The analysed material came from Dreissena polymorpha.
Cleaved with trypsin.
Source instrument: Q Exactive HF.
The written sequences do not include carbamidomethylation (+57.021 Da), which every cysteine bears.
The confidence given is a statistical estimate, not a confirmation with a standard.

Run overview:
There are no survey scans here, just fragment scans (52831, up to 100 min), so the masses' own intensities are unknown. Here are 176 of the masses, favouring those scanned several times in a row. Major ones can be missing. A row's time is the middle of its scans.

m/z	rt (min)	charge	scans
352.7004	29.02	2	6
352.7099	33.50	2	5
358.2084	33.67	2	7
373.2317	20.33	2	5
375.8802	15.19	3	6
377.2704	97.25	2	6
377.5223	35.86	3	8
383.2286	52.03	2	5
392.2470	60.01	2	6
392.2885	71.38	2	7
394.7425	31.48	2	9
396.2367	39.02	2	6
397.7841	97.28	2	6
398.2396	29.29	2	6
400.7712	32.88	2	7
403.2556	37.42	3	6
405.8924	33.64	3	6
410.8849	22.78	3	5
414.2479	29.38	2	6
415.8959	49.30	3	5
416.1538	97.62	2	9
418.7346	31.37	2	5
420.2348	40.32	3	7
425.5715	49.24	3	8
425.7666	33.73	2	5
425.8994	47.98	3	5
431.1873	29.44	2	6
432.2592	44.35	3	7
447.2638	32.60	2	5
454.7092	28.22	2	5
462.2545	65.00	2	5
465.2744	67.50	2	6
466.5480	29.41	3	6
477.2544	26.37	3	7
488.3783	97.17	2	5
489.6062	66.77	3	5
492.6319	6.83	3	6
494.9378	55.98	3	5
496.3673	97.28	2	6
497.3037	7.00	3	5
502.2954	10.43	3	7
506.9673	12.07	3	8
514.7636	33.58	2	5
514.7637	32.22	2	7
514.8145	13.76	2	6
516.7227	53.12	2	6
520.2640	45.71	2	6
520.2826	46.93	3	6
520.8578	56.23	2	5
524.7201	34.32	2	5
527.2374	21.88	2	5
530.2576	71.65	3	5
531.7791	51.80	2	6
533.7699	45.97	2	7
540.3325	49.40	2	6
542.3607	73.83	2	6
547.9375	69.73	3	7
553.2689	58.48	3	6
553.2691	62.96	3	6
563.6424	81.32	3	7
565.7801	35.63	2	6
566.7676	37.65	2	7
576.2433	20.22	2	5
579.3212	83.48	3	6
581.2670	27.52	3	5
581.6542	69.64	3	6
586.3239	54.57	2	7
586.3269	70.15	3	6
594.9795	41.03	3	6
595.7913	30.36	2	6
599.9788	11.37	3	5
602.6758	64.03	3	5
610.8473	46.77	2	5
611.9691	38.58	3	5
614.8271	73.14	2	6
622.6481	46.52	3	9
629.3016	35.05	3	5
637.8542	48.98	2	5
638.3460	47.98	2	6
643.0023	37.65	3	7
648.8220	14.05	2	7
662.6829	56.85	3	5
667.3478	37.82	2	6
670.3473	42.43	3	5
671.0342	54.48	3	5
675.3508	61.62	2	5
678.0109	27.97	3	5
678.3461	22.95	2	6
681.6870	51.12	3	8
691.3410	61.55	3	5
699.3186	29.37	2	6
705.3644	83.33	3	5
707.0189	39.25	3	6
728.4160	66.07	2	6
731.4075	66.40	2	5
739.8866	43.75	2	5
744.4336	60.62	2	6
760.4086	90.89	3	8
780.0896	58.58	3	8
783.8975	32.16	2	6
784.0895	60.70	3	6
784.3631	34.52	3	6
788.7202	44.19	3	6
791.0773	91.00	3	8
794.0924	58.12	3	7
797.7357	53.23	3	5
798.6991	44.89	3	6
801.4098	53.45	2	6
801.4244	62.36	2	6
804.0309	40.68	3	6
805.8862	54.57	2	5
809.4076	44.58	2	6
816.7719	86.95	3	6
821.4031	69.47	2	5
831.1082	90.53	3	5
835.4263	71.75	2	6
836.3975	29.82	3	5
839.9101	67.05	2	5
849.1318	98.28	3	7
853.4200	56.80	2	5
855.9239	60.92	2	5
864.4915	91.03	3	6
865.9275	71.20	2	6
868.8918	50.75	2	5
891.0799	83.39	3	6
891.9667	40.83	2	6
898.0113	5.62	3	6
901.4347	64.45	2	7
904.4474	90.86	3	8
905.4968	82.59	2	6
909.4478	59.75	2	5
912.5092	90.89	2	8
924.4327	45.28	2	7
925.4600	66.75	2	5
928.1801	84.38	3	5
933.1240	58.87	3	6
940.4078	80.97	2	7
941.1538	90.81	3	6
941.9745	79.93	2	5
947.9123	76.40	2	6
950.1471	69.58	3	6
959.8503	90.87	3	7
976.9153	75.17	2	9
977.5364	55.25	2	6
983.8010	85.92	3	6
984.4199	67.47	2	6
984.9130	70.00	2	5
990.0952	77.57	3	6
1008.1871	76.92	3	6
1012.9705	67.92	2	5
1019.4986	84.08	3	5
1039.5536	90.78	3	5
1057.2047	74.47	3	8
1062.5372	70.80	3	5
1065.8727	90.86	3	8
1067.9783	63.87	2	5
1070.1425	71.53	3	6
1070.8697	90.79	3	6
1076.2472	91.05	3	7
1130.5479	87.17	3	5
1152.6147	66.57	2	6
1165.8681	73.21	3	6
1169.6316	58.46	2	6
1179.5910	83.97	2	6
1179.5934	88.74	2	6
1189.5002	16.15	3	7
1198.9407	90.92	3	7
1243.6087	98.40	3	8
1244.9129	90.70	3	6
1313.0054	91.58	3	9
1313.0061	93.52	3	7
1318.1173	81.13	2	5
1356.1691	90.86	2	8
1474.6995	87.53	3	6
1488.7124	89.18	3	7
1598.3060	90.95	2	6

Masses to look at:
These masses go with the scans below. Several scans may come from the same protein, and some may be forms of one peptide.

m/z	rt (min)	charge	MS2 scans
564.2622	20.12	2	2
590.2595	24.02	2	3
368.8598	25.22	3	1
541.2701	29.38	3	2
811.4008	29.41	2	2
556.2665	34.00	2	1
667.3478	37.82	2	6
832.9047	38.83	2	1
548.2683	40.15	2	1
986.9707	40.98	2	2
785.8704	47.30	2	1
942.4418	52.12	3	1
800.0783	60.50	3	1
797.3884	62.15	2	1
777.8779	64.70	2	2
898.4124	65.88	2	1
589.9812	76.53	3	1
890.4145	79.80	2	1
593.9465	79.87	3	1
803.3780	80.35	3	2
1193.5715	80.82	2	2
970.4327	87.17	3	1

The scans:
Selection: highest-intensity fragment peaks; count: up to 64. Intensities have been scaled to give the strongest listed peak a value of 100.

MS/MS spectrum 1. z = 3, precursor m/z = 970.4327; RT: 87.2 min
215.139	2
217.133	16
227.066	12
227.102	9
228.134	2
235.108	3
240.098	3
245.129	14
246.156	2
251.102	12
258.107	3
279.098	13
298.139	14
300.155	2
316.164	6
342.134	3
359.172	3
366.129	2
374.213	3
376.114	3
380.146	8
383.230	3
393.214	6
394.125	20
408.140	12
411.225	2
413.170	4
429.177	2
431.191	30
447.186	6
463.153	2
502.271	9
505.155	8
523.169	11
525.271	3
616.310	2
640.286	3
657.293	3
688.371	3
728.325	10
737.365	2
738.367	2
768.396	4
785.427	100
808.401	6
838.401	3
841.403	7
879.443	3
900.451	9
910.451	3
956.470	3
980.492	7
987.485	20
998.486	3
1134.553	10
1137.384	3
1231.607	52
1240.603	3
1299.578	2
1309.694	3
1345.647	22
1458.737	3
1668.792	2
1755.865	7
Ion assignments: 246.156 y2 +AR, 374.213 y3 +Q, 502.271 y4 +Q, 688.371 y6 +SV, 785.427 y7 +P, 393.214 y7^2, 900.451 y8 +D, 987.485 y9 +S, 1134.553 y10 +F, 1231.607 y11 +P, 616.310 y11^2, 1345.647 y12 +N, 1458.737 y13 +I, 1755.865 y16 +PEA, 408.140 b3 +[Acetyl]-SDY, 523.169 b4 +D, 768.396 y7-17, 227.066 b2-18, 505.155 b4-18, 380.146 a3, 217.133 internal-PF-28, 227.102 internal-PE, 228.134 internal-IN, 235.108 internal-FS, 245.129 internal-PF, 251.102 internal-DY-28, 279.098 internal-DY, 298.139 internal-PEA, 316.164 internal-PFA, 359.172 internal-NPF, 366.129 internal-YDS, 394.125 internal-DYD, 411.225 internal-PEAI, 431.191 internal-PFAD, 447.186 internal-PFSD
Sequence: [Acetyl]-SDYDSNPFADPEAINPFSDPSVQQAR, 0.99
From: Secretory carrier-associated membrane protein (DPMN_110234, A0A9D4KBR6)

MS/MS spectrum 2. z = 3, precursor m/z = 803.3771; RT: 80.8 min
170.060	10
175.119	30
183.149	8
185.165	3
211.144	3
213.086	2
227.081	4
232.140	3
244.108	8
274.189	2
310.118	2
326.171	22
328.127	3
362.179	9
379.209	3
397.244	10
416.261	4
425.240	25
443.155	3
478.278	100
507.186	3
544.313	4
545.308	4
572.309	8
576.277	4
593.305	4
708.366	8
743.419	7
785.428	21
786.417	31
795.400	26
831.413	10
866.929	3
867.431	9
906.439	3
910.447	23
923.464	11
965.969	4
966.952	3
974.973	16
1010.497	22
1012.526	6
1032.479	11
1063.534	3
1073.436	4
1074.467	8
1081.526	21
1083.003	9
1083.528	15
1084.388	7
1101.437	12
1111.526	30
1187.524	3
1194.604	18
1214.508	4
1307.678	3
Ion assignments: none
Sequence: unknown

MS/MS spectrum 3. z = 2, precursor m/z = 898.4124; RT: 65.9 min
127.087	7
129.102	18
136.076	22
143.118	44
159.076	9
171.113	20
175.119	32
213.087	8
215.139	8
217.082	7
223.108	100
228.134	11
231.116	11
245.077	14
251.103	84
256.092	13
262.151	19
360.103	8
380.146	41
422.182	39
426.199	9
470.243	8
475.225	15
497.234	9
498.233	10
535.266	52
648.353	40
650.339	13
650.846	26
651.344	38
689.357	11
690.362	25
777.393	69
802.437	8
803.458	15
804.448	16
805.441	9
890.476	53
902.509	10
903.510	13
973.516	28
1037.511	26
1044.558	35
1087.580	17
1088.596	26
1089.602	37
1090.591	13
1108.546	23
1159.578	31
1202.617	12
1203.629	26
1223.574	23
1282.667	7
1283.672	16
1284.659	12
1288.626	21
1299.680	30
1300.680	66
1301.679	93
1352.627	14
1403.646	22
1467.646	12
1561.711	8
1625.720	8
Ion assignments: 175.119 y1 +R, 262.151 y2 +S, 422.182 y3 +C, 535.266 y4 +L, 648.353 y5 +I, 777.393 y6 +E, 890.476 y7 +I, 1037.511 y8 +M[Oxidation], 1108.546 y9 +A, 1223.574 y10 +D, 1352.627 y11 +E, 1467.646 y12 +D, 1625.720 y14 +GT, 171.113 b2 +GI, 228.134 b3 +G, 973.516 y8-64, 1044.558 y9-64, 1159.578 y10-64, 1288.626 y11-64, 1403.646 y12-64, 1561.711 y14-64, 426.199 b5-18, 143.118 a2, 360.103 internal-DED
Sequence: GIGTDEDAM[Oxidation]IEILCSR, 0.99
From: Annexin (DPMN_025094, A0A9D4LQG7)

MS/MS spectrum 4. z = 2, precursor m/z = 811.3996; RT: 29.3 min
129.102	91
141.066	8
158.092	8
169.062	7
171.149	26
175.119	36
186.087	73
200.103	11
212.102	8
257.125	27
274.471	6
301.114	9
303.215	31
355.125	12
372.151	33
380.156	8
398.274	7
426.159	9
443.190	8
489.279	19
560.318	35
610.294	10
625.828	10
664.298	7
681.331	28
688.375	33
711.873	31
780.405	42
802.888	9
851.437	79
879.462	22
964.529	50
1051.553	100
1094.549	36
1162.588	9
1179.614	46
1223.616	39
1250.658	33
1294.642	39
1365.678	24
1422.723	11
Ion assignments: 175.119 y1 +R, 303.215 y2 +K, 489.279 y4 +GE, 560.318 y5 +A, 688.375 y6 +Q, 851.437 y7 +Y, 964.529 y8 +L, 1051.553 y9 +S, 1179.614 y10 +Q, 1250.658 y11 +A, 625.828 y11^2, 1365.678 y12 +D, 186.087 b2 +AN, 257.125 b3 +A, 372.151 b4 +D, 443.190 b5 +A, 1162.588 y10-17, 169.062 b2-17, 355.125 b4-17, 426.159 b5-17, 158.092 a2, 802.888 precursor-17^2, 200.103 internal-AQ, 301.114 internal-NAD
Sequence: ANADAQSLYQAGEKR, 0.99
From: Annexin (DPMN_025094, A0A9D4LQG7)
Probably co-isolated: VVKAESQVVAGTNYR/2 at m/z 810.94, with 398.274 b4, 610.294 y5, 681.331 y6, 780.405 y7, 1294.642 y12

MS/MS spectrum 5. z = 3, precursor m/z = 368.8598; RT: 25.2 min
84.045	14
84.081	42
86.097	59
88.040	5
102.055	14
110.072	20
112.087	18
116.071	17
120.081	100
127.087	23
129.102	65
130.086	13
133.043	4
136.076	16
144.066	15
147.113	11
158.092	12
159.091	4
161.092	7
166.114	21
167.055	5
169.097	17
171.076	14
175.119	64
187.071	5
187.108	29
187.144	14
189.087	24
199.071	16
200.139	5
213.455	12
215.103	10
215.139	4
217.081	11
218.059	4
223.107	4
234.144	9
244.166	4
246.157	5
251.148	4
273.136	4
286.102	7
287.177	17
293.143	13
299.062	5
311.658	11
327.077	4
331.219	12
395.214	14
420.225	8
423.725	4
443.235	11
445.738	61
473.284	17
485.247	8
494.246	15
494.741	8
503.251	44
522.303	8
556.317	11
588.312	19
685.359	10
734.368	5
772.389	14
Ion assignments: 175.119 y1 +R, 331.219 y2 +R, 166.114 y2^2, 287.177 y4^2 +LE, 395.214 y6^2 +SE, 445.738 y7^2 +T, 503.251 y8^2 +D, 215.103 b2 +VD, 158.092 y1-17, 443.235 y3-17, 556.317 y4-17, 685.359 y5-17, 772.389 y6-17, 494.246 y8-18^2, 494.741 y8-17^2, 187.108 a2, 84.045 immonium E-18, 86.097 immonium L/I, 88.040 immonium D, 102.055 immonium E, 112.087 immonium R-17
Sequence: VDTSELERR, 0.99
From: Secretory carrier-associated membrane protein (DPMN_110234, A0A9D4KBR6)

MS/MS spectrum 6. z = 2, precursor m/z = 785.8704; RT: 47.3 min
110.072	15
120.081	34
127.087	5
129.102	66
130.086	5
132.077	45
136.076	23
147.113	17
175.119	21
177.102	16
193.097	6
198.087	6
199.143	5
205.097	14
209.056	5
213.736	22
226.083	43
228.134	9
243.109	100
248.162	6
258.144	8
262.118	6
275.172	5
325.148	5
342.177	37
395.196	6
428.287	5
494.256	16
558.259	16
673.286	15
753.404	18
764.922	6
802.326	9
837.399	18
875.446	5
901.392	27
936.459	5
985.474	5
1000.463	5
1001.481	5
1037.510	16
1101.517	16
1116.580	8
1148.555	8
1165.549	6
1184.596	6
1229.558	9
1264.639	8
Ion assignments: 147.113 y1 +K, 248.162 y2 +T, 395.196 y3 +M[Oxidation], 558.259 y4 +Y, 673.286 y5 +D, 802.326 y6 +E, 901.392 y7 +V, 1000.463 y8 +V, 1101.517 y9 +T, 1229.558 y10 +Q, 243.109 b2 +NQ, 342.177 b3 +V, 129.102 y1-18, 130.086 y1-17, 837.399 y7-64, 1037.510 y9-64, 1264.639 y11-64, 226.083 b2-17, 325.148 b3-17, 199.143 internal-VV, 228.134 internal-QV, 136.076 immonium Y
Sequence: NQVQTVVEDYM[Oxidation]TK, 0.90
From: Tetraspanin (DPMN_123724, A0A9D4GQW6)

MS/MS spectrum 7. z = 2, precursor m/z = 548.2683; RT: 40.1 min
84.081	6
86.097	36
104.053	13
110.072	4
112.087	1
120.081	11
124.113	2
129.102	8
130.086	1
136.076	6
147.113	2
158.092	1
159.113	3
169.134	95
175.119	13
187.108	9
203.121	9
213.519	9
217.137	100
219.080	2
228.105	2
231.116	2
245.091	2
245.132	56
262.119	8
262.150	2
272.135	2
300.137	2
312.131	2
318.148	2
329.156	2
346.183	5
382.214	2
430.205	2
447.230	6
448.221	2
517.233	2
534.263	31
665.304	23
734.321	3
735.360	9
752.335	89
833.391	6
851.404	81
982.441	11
Ion assignments: 175.119 y1 +R, 346.183 y3 +GN, 447.230 y4 +T, 534.263 y5 +S, 665.304 y6 +M, 752.335 y7 +S, 851.404 y8 +V, 982.441 y9 +M, 245.132 b2 +LM, 158.092 y1-17, 272.135 y2-17, 329.156 y3-17, 430.205 y4-17, 517.233 y5-17, 734.321 y7-18, 833.391 y8-18, 217.137 a2, 159.113 internal-VS-28, 187.108 internal-VS, 203.121 internal-MV-28, 219.080 internal-SM, 231.116 internal-MV, 300.137 internal-MVS-18, 318.148 internal-MVS, 86.097 immonium L/I, 104.053 immonium M, 112.087 immonium R-17
Sequence: LMVSMSTGNR, 0.99
From: Annexin (DPMN_025094, A0A9D4LQG7)

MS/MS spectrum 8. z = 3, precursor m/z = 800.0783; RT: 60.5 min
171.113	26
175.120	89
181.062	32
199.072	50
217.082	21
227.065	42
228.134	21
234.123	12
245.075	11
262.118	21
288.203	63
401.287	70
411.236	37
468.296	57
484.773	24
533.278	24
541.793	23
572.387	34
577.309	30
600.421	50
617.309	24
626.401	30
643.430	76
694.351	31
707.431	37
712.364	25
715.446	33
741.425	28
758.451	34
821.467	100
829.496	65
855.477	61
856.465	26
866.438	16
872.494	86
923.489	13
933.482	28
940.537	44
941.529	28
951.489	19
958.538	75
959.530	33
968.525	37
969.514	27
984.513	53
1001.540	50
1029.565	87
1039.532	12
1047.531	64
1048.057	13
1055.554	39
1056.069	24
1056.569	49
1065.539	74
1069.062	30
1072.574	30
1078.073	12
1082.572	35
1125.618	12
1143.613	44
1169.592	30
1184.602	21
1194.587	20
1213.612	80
Ion assignments: 175.120 y1 +R, 288.203 y2 +L, 401.287 y3 +I, 572.387 y4 +K[Carbamyl], 643.430 y5 +A, 758.451 y6 +D, 872.494 y7 +N, 1001.540 y8 +E, 1072.574 y9 +A, 245.075 b2 +ED, 712.364 b6, 951.489 b9 +PAA, 1065.539 b10 +N, 533.278 b10^2, 626.401 y5-17, 741.425 y6-17, 855.477 y7-17, 984.513 y8-17, 1055.554 y9-17, 1169.592 y10-17, 969.514 y17-18^2, 1069.062 y19-17^2, 227.065 b2-18, 694.351 b6-18, 933.482 b9-18, 1047.531 b10-18, 1194.587 b11-18, 217.082 a2, 234.123 internal-NF-28, 262.118 internal-NF, 468.296 internal-PTLR
Sequence: EDPTLRPAANFNAENDAK[Carbamyl]ILR, 0.90
From: Annexin (DPMN_025094, A0A9D4LQG7)

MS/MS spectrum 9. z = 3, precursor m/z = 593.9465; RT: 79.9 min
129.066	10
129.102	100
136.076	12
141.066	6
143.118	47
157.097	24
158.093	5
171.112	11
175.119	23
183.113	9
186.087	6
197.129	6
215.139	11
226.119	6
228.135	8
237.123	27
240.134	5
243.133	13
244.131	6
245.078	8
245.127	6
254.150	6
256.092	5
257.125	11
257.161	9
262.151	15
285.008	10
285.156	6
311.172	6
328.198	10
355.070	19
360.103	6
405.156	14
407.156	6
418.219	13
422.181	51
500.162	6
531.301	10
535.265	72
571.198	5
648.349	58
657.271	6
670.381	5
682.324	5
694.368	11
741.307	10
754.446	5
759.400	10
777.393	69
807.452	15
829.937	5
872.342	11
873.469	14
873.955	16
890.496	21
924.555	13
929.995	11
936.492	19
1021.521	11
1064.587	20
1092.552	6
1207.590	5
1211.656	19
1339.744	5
Compared with scan 3, the neutral mass is about 15.99 Da lighter. Shared peaks include scan 3's b2, b3, y1, y2, y3, y4, y5 and y6. Shifted by that mass: scan 3's y8 to 1021.521, y9 to 1092.552, y10 to 1207.590.
Ion assignments: 175.119 y1 +R, 262.151 y2 +S, 422.181 y3 +C, 535.265 y4 +L, 648.349 y5 +I, 777.393 y6 +E, 1021.521 y8 +MI, 1092.552 y9 +A, 1207.590 y10 +D, 171.112 b2 +GI, 228.135 b3 +G, 158.093 y1-17, 245.127 y2-17, 405.156 y3-17, 311.172 b4-18, 741.307 b8-18, 872.342 b9-18, 143.118 a2, 215.139 internal-IE-28, 243.133 internal-IE, 245.078 internal-DE, 360.103 internal-DED
Sequence: GIGTDEDAMIEILCSR, 0.99
From: Annexin (DPMN_025094, A0A9D4LQG7)

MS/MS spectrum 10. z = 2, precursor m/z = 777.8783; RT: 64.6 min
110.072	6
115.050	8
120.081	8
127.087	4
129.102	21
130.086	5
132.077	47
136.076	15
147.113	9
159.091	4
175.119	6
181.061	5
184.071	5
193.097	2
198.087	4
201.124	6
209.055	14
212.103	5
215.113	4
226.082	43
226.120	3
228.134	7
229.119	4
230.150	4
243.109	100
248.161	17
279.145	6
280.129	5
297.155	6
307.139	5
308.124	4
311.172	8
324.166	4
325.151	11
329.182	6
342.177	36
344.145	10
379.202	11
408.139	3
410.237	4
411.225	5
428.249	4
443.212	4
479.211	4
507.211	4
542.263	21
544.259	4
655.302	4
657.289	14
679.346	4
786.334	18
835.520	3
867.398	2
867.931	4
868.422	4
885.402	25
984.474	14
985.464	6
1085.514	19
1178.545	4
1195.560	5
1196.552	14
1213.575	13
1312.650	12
Against scan 6, this peptide measures about 15.98 Da lighter. Shared peaks include scan 6's b2, b3, y1 and y2. Moved by the same mass: that scan's y3 to 379.202, y4 to 542.263, y5 to 657.289, y6 to 786.334, y7 to 885.402.
Ion assignments: 147.113 y1 +K, 248.161 y2 +T, 379.202 y3 +M, 542.263 y4 +Y, 657.289 y5 +D, 786.334 y6 +E, 885.402 y7 +V, 984.474 y8 +V, 1085.514 y9 +T, 1213.575 y10 +Q, 1312.650 y11 +V, 243.109 b2 +NQ, 342.177 b3 +V, 129.102 y1-18, 130.086 y1-17, 230.150 y2-18, 867.398 y7-18, 1195.560 y10-18, 1196.552 y10-17, 226.082 b2-17, 324.166 b3-18, 325.151 b3-17, 215.113 a2, 201.124 internal-TV, 228.134 internal-QV, 229.119 internal-VE, 311.172 internal-VQT-18, 329.182 internal-VQT, 344.145 internal-VED, 408.139 internal-EDY, 428.249 internal-VQTV, 443.212 internal-VVED, 507.211 internal-VEDY, 136.076 immonium Y
Sequence: NQVQTVVEDYMTK, 0.99
From: Tetraspanin (DPMN_123724, A0A9D4GQW6)

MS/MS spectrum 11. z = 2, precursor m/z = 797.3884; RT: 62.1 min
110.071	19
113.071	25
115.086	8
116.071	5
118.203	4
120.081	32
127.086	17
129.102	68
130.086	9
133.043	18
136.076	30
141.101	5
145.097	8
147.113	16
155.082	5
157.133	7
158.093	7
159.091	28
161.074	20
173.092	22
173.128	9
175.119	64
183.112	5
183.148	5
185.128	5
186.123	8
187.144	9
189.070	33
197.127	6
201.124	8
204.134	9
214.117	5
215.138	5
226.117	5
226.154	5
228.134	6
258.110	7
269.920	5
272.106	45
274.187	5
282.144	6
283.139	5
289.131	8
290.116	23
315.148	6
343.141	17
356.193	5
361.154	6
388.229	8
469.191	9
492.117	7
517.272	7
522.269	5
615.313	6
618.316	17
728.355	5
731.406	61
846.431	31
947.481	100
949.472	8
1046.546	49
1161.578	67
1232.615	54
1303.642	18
Ion assignments: 175.119 y1 +R, 274.187 y2 +V, 388.229 y3 +N, 517.272 y4 +E, 618.316 y5 +T, 731.406 y6 +L, 846.431 y7 +D, 947.481 y8 +T, 1046.546 y9 +V, 1161.578 y10 +D, 1232.615 y11 +A, 1303.642 y12 +A, 189.070 b2 +GM, 290.116 b3 +T, 361.154 b4 +A, 158.093 y1-17, 272.106 b3-18, 343.141 b4-18, 161.074 a2, 145.097 internal-TA-28, 155.082 internal-TA-18, 173.092 internal-TA, 173.128 internal-VT-28, 183.112 internal-VT-18, 186.123 internal-NV-28, 187.144 internal-LT-28, 197.127 internal-LT-18, 201.124 internal-VT, 214.117 internal-NV, 215.138 internal-LT, 258.110 internal-AAD
Sequence: GMTAADVTDLTENVR isolated at M+1, 0.99
From: 1-acyl-sn-glycerol-3-phosphate acyltransferase (DPMN_179605, A0A9D4ED38)

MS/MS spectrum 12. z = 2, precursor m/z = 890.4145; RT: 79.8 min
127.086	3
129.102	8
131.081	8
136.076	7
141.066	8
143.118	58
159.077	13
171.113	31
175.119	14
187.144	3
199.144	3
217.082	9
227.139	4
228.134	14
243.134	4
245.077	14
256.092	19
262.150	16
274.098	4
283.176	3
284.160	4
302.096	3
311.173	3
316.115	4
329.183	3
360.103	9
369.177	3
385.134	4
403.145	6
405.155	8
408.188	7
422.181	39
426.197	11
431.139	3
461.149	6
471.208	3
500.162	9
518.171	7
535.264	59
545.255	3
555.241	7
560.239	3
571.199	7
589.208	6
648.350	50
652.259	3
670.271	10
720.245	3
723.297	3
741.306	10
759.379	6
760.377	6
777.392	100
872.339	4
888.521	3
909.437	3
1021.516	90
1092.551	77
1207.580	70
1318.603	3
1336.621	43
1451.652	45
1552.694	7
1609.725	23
The same neutral mass as scan 9, at another charge and at about the same time. Recurring here: scan 9's y2, y3, y4, y5, y6, y8, y9 and y10.
Ion assignments: 175.119 y1 +R, 262.150 y2 +S, 422.181 y3 +C, 535.264 y4 +L, 648.350 y5 +I, 777.392 y6 +E, 1021.516 y8 +MI, 1092.551 y9 +A, 1207.580 y10 +D, 1336.621 y11 +E, 1451.652 y12 +D, 1552.694 y13 +T, 1609.725 y14 +G, 171.113 b2 +GI, 228.134 b3 +G, 329.183 b4 +T, 405.155 y3-17, 759.379 y6-18, 1318.603 y11-18, 311.173 b4-18, 426.197 b5-18, 555.241 b6-18, 670.271 b7-18, 741.306 b8-18, 872.339 b9-18, 143.118 a2, 131.081 internal-GT-28, 141.066 internal-GT-18, 159.077 internal-GT, 217.082 internal-TD, 243.134 internal-IE, 245.077 internal-DE, 316.115 internal-EDA, 360.103 internal-DED, 403.145 internal-GTDE, 431.139 internal-DEDA, 461.149 internal-TDED
Sequence: GIGTDEDAMIEILCSR, 0.99
From: Annexin (DPMN_025094, A0A9D4LQG7)

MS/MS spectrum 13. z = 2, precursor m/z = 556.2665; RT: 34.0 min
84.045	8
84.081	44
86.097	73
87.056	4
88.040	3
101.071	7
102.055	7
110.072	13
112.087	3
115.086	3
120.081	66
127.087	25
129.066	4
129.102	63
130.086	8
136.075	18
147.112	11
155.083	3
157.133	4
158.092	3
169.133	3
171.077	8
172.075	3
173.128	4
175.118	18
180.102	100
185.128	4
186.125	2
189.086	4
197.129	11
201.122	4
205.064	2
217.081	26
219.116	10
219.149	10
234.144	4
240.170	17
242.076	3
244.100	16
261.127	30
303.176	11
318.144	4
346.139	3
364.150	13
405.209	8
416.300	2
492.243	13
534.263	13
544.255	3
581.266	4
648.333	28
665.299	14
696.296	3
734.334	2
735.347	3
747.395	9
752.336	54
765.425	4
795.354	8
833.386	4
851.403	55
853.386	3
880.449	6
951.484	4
Compared with scan 7, the neutral mass is about 16.00 Da heavier. Recurring here: that scan's y1, y5, y7 and y8. Moved by the same mass: scan 7's b2 to 261.127.
Ion assignments: 175.118 y1 +R, 534.263 y5, 752.336 y7 +SM, 851.403 y8 +V, 261.127 b2 +LM[Oxidation], 665.299 b6, 158.092 y1-17, 833.386 y8-18, 197.129 b2-64, 86.097 immonium L/I, 87.056 immonium N, 112.087 immonium R-17
Sequence: LM[Oxidation]VSMSTGNR, 0.99
From: Annexin (DPMN_025094, A0A9D4LQG7)

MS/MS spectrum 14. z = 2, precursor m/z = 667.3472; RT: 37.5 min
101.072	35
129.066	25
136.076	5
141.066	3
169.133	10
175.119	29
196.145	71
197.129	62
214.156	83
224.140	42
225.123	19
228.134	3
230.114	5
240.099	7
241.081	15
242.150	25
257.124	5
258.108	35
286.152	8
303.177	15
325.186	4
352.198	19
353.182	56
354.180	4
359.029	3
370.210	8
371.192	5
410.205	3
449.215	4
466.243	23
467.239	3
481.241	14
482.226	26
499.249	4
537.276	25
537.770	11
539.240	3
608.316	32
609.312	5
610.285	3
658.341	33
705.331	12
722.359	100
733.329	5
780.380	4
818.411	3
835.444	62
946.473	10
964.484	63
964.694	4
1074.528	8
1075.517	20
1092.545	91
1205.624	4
Ion assignments: 175.119 y1 +R, 303.177 y2 +Q, 466.243 y3 +Y, 537.276 y4 +A, 608.316 y5 +A, 722.359 y6 +N, 835.444 y7 +I, 964.484 y8 +E, 1092.545 y9 +Q, 1205.624 y10 +I, 242.150 b2 +QI, 370.210 b3 +Q, 499.249 b4 +E, 286.152 y2-17, 449.215 y3-17, 705.331 y6-17, 818.411 y7-17, 946.473 y8-18, 1074.528 y9-18, 1075.517 y9-17, 537.770 y9-18^2, 224.140 b2-18, 225.123 b2-17, 352.198 b3-18, 353.182 b3-17, 481.241 b4-18, 482.226 b4-17, 780.380 b7-17, 101.072 a1, 214.156 a2, 658.341 precursor-18^2, 228.134 internal-IN, 230.114 internal-QE-28, 240.099 internal-QE-18, 257.124 internal-NAA, 258.108 internal-QE, 371.192 internal-IQE, 136.076 immonium Y
Sequence: QIQEINAAYQR, 0.99
From: Annexin (DPMN_025094, A0A9D4LQG7)

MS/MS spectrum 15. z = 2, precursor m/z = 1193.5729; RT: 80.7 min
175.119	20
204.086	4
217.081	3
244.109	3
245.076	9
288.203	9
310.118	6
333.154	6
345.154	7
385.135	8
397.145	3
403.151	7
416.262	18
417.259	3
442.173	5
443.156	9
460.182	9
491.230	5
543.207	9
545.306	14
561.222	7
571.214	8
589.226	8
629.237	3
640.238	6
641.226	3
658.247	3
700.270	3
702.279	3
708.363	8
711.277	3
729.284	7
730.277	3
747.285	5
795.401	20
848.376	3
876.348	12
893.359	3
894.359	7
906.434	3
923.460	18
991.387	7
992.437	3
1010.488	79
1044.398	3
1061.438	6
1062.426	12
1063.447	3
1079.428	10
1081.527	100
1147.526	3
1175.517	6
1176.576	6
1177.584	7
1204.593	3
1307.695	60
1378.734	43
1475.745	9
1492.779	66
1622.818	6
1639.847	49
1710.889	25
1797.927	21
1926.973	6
Ion assignments: 175.119 y1 +R, 288.203 y2 +L, 416.262 y3 +Q, 545.306 y4 +E, 708.363 y5 +Y, 795.401 y6 +S, 923.460 y7 +Q, 1010.488 y8 +S, 1081.527 y9 +A, 1307.695 y11 +IL, 1378.734 y12 +A, 1492.779 y13 +N, 1639.847 y14 +F, 1710.889 y15 +A, 1797.927 y16 +S, 1926.973 y17 +E, 244.109 b2 +WG, 345.154 b3 +T, 460.182 b4 +D, 589.226 b5 +E, 894.359 b8 +SAF, 906.434 y7-17, 1177.584 y10-17, 1475.745 y13-17, 1622.818 y14-17, 442.173 b4-18, 571.214 b5-18, 658.247 b6-18, 729.284 b7-18, 876.348 b8-18, 991.387 b9-17, 1061.438 b10-18, 1062.426 b10-17, 217.081 internal-TD, 245.076 internal-DE, 333.154 internal-AFN
Sequence: WGTDESAFNAILASQSYEQLR, 0.99
From: Annexin (DPMN_025094, A0A9D4LQG7)

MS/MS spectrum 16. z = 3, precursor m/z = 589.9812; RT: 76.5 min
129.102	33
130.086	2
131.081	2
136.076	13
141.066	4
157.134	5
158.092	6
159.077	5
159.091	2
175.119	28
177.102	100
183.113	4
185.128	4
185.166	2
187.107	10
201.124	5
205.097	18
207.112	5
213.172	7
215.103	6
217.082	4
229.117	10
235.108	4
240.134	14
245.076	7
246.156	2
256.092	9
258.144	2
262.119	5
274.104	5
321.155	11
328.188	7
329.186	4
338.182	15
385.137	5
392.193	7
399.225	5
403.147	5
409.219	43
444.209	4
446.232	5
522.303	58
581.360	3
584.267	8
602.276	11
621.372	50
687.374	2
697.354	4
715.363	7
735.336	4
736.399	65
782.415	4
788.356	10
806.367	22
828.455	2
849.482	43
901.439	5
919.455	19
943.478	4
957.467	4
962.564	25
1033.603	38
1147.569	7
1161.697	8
Ion assignments: 175.119 y1 +R, 338.182 y2 +Y, 409.219 y3 +A, 522.303 y4 +L, 621.372 y5 +V, 736.399 y6 +D, 849.482 y7 +I, 962.564 y8 +I, 1033.603 y9 +A, 1161.697 y10 +K, 782.415 y14^2, 205.097 b2 +GF, 262.119 b3 +G, 735.336 b7, 806.367 b8 +A, 919.455 b9 +I, 1147.569 b11 +ID, 158.092 y1-17, 321.155 y2-17, 392.193 y3-17, 788.356 b8-18, 901.439 b9-18, 177.102 a2, 131.081 internal-GT-28, 141.066 internal-GT-18, 157.134 internal-AI-28, 159.077 internal-GT, 185.128 internal-AI, 187.107 internal-DV-28, 201.124 internal-ID-28, 207.112 internal-AY-28, 215.103 internal-DV, 217.082 internal-TD, 229.117 internal-ID, 235.108 internal-AY, 240.134 internal-EK-18, 245.076 internal-DE, 256.092 internal-GTD-18, 258.144 internal-EK, 274.104 internal-GTD, 328.188 internal-IDV, 399.225 internal-DVLA, 403.147 internal-GTDE, 444.209 internal-DEKA, 136.076 immonium Y
Sequence: GFGTDEKAIIDVLAYR, 0.99
From: Annexin (DPMN_025094, A0A9D4LQG7)

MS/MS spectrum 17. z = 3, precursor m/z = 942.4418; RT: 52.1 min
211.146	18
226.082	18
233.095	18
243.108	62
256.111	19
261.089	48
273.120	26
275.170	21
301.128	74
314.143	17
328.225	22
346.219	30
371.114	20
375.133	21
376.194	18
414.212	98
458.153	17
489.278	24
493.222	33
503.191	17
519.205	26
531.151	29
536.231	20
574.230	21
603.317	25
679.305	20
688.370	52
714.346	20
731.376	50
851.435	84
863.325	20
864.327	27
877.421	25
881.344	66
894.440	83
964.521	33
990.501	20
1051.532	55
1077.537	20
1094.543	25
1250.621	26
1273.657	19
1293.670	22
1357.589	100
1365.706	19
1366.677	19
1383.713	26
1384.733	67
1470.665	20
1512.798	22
Ion assignments: 346.219 y2 +K[Carbamyl]R, 603.317 y5 +AGE, 731.376 y6 +Q, 894.440 y7 +Y, 261.089 b2 +ME, 375.133 b3 +N, 503.191 b4 +Q, 574.230 b5 +A, 714.346 y6-17, 877.421 y7-17, 990.501 y8-17, 1077.537 y9-17, 233.095 a2, 314.143 internal-NQA
Sequence: MENQAVDMNKANADAQSLYQAGEK[Carbamyl]R, 0.35
From: Annexin (DPMN_025094, A0A9D4LQG7), if the peptide is right

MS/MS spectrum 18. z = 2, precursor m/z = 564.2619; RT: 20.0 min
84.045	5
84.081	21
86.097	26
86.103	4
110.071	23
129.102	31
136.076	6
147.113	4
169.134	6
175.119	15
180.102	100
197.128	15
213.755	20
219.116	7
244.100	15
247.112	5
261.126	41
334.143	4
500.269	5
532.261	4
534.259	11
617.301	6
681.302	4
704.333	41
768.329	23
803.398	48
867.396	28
Relative to scan 13, this peptide measures about 15.99 Da heavier. The peaks in common include that scan's b2, y1 and y5. Moved by the same mass: scan 13's b6 to 681.302, y7 to 768.329, y8 to 867.396.
Ion assignments: 175.119 y1 +R, 534.259 y5, 768.329 y7 +SM[Oxidation], 867.396 y8 +V, 261.126 b2 +LM[Oxidation], 681.302 b6, 617.301 y6-64, 704.333 y7-64, 803.398 y8-64, 197.128 b2-64, 532.261 precursor-64^2, 334.143 internal-M[Oxidation]VS, 86.097 immonium L/I
Sequence: LM[Oxidation]VSM[Oxidation]STGNR, 0.99
From: Annexin (DPMN_025094, A0A9D4LQG7)

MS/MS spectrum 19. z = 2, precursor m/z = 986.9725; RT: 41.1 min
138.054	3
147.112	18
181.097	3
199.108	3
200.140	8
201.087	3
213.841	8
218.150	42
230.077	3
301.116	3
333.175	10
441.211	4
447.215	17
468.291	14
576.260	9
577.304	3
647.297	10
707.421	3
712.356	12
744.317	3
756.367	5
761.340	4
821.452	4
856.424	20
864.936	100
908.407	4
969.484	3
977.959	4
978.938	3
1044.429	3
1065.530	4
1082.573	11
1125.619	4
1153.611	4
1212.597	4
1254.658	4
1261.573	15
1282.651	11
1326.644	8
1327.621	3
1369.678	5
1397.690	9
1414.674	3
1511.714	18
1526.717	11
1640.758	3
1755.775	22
Against scan 8, this peptide measures about 425.28 Da lighter. The peaks in common include that scan's b6 and b10. Moved by the same mass: that scan's y5 to 218.150 (y2 here), y6 to 333.175 (y3 here), y7 to 447.215 (y4 here), y8 to 576.260 (y5 here), y9 to 647.297 (y6 here).
Ion assignments: 147.112 y1 +K, 218.150 y2 +A, 333.175 y3 +D, 447.215 y4 +N, 576.260 y5 +E, 647.297 y6 +A, 761.340 y7 +N, 908.407 y8 +F, 1261.573 y12, 864.936 y16^2, 712.356 b6, 1065.530 b10, 1212.597 b11 +F, 1326.644 b12 +N, 1526.717 b14 +AE, 1640.758 b15 +N, 1755.775 b16 +D, 200.140 y2-18, 744.317 y7-17, 856.424 y16-17^2, 977.959 precursor-18^2, 181.097 internal-PT-18, 199.108 internal-PT, 201.087 internal-AE, 230.077 internal-ND, 301.116 internal-NDA, 468.291 internal-PTLR
Sequence: EDPTLRPAANFNAENDAK, 0.99
From: Annexin (DPMN_025094, A0A9D4LQG7)

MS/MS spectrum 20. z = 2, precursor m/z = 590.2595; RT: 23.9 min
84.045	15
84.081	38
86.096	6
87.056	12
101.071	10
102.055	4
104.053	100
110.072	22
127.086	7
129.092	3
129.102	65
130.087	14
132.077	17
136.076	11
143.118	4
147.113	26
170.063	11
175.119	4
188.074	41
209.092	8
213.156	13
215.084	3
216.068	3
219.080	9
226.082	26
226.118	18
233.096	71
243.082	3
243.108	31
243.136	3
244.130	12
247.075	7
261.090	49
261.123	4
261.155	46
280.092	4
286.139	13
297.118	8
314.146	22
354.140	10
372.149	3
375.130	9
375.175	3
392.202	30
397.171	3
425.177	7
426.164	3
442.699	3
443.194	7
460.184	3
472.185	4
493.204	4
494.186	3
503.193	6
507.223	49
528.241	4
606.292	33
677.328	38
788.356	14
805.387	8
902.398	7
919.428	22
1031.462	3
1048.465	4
Ion assignments: 147.113 y1 +K, 261.155 y2 +N, 507.223 y4 +DM, 606.292 y5 +V, 677.328 y6 +A, 805.387 y7 +Q, 919.428 y8 +N, 1048.465 y9 +E, 261.090 b2 +ME, 375.130 b3 +N, 503.193 b4 +Q, 129.102 y1-18, 130.087 y1-17, 244.130 y2-17, 788.356 y7-17, 902.398 y8-17, 243.082 b2-18, 233.096 a2, 219.080 internal-DM-28, 243.108 internal-NQ, 247.075 internal-DM, 286.139 internal-AVD, 314.146 internal-NQA, 354.140 internal-ENQ-18, 372.149 internal-ENQ, 460.184 internal-VDMN, 84.045 immonium E-18, 84.081 immonium K-17, 87.056 immonium N, 101.071 immonium Q, 102.055 immonium E, 104.053 immonium M
Sequence: MENQAVDMNK, 0.99
From: Annexin (DPMN_025094, A0A9D4LQG7)

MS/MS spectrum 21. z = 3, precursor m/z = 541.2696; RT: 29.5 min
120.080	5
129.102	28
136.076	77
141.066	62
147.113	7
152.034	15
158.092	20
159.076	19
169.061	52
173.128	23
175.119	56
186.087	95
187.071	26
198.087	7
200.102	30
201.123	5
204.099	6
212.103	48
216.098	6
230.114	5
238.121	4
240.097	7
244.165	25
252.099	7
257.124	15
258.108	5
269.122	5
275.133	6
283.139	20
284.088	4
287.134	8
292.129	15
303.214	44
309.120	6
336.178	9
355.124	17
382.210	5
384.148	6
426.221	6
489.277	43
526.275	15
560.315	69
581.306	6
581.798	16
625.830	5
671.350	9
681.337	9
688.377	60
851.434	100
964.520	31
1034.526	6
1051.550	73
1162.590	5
The same neutral mass as scan 4, in a different charge state and at about the same time. Shared peaks include scan 4's y2, y4, y5, y6, y7, y8, y9 and y11^2.
Ion assignments: 175.119 y1 +R, 303.214 y2 +K, 489.277 y4 +GE, 560.315 y5 +A, 688.377 y6 +Q, 851.434 y7 +Y, 426.221 y7^2, 964.520 y8 +L, 1051.550 y9 +S, 526.275 y9^2, 625.830 y11^2 +AQ, 186.087 b2 +AN, 257.124 b3 +A, 671.350 y6-17, 336.178 y6-17^2, 1034.526 y9-17, 1162.590 y10-17, 581.306 y10-18^2, 581.798 y10-17^2, 169.061 b2-17, 240.097 b3-17, 355.124 b4-17, 158.092 a2, 159.076 internal-AD-28, 173.128 internal-SL-28, 187.071 internal-AD, 198.087 internal-QS-18, 200.102 internal-AQ, 201.123 internal-SL, 216.098 internal-QS, 258.108 internal-ADA, 269.122 internal-AQS-18, 287.134 internal-AQS, 292.129 internal-YQ, 136.076 immonium Y
Sequence: ANADAQSLYQAGEKR, 0.99
From: Annexin (DPMN_025094, A0A9D4LQG7)

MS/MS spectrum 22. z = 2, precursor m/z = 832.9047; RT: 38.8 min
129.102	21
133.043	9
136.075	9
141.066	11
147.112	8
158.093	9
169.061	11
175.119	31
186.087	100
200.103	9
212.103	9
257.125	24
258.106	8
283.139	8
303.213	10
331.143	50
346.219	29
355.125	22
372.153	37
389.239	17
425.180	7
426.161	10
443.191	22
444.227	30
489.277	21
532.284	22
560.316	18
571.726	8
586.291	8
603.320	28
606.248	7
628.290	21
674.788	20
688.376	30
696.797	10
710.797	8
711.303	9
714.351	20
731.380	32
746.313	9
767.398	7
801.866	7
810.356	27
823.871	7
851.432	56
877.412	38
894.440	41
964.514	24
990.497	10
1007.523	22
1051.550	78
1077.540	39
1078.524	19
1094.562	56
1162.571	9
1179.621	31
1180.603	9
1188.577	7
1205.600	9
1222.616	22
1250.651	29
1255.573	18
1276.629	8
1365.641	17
Against scan 21, this peptide measures about 43.01 Da heavier. Recurring here: scan 21's b2, b3 and y1. Moved by the same mass: that scan's y2 to 346.219, y4 to 532.284, y5 to 603.320, y6 to 731.380, y7 to 894.440.
Ion assignments: 175.119 y1 +R, 346.219 y2 +K[Carbamyl], 532.284 y4 +GE, 603.320 y5 +A, 731.380 y6 +Q, 894.440 y7 +Y, 1007.523 y8 +L, 1094.562 y9 +S, 1222.616 y10 +Q, 186.087 b2 +AN, 257.125 b3 +A, 372.153 b4 +D, 443.191 b5 +A, 586.291 y5-17, 714.351 y6-17, 877.412 y7-17, 990.497 y8-17, 1077.540 y9-17, 1205.600 y10-17, 1276.629 y11-17, 169.061 b2-17, 355.125 b4-17, 425.180 b5-18, 426.161 b5-17, 158.093 a2, 200.103 internal-AQ, 258.106 internal-ADA, 136.075 immonium Y
Sequence: ANADAQSLYQAGEK[Carbamyl]R, 0.85
From: Annexin (DPMN_025094, A0A9D4LQG7)

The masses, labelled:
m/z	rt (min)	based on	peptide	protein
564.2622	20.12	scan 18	LM[Oxidation]VSM[Oxidation]STGNR	Annexin (A0A9D4LQG7)
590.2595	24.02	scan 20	MENQAVDMNK	Annexin (A0A9D4LQG7)
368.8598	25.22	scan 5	VDTSELERR	Secretory carrier-associated membrane protein (A0A9D4KBR6)
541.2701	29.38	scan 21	ANADAQSLYQAGEKR	Annexin (A0A9D4LQG7)
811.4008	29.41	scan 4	ANADAQSLYQAGEKR	Annexin (A0A9D4LQG7)
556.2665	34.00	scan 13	LM[Oxidation]VSMSTGNR	Annexin (A0A9D4LQG7)
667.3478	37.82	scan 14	QIQEINAAYQR	Annexin (A0A9D4LQG7)
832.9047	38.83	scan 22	ANADAQSLYQAGEK[Carbamyl]R	Annexin (A0A9D4LQG7)
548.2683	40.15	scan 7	LMVSMSTGNR	Annexin (A0A9D4LQG7)
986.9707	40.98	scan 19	EDPTLRPAANFNAENDAK	Annexin (A0A9D4LQG7)
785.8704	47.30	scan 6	NQVQTVVEDYM[Oxidation]TK	Tetraspanin (A0A9D4GQW6)
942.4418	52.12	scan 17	MENQAVDMNKANADAQSLYQAGEK[Carbamyl]R (only a guess)	Annexin (A0A9D4LQG7), if the peptide is right
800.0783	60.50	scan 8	EDPTLRPAANFNAENDAK[Carbamyl]ILR	Annexin (A0A9D4LQG7)
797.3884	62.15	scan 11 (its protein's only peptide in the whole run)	GMTAADVTDLTENVR isolated at M+1	1-acyl-sn-glycerol-3-phosphate acyltransferase (A0A9D4ED38) (rests on one peptide)
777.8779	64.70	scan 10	NQVQTVVEDYMTK	Tetraspanin (A0A9D4GQW6)
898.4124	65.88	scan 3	GIGTDEDAM[Oxidation]IEILCSR	Annexin (A0A9D4LQG7)
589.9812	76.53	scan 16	GFGTDEKAIIDVLAYR	Annexin (A0A9D4LQG7)
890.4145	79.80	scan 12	GIGTDEDAMIEILCSR	Annexin (A0A9D4LQG7)
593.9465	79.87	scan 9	GIGTDEDAMIEILCSR	Annexin (A0A9D4LQG7)
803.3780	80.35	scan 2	unknown	-
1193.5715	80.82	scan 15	WGTDESAFNAILASQSYEQLR	Annexin (A0A9D4LQG7)
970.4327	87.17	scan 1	[Acetyl]-SDYDSNPFADPEAINPFSDPSVQQAR	Secretory carrier-associated membrane protein (A0A9D4KBR6)

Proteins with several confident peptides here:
- Scans 1 and 5: 2 peptides of Secretory carrier-associated membrane protein (DPMN_110234, A0A9D4KBR6). These scans cover residues 2-27 and 83-91 of its 341 residues.
- Scans 3, 4, 7, 8, 9, 12, 13, 14, 15, 16, 18, 19, 20, 21 and 22: 9 peptides of Annexin (DPMN_025094, A0A9D4LQG7). These scans cover residues 248-268, 273-288, 345-360, 364-374 and 395-450 of its 483 residues. Scan 17 may belong here too.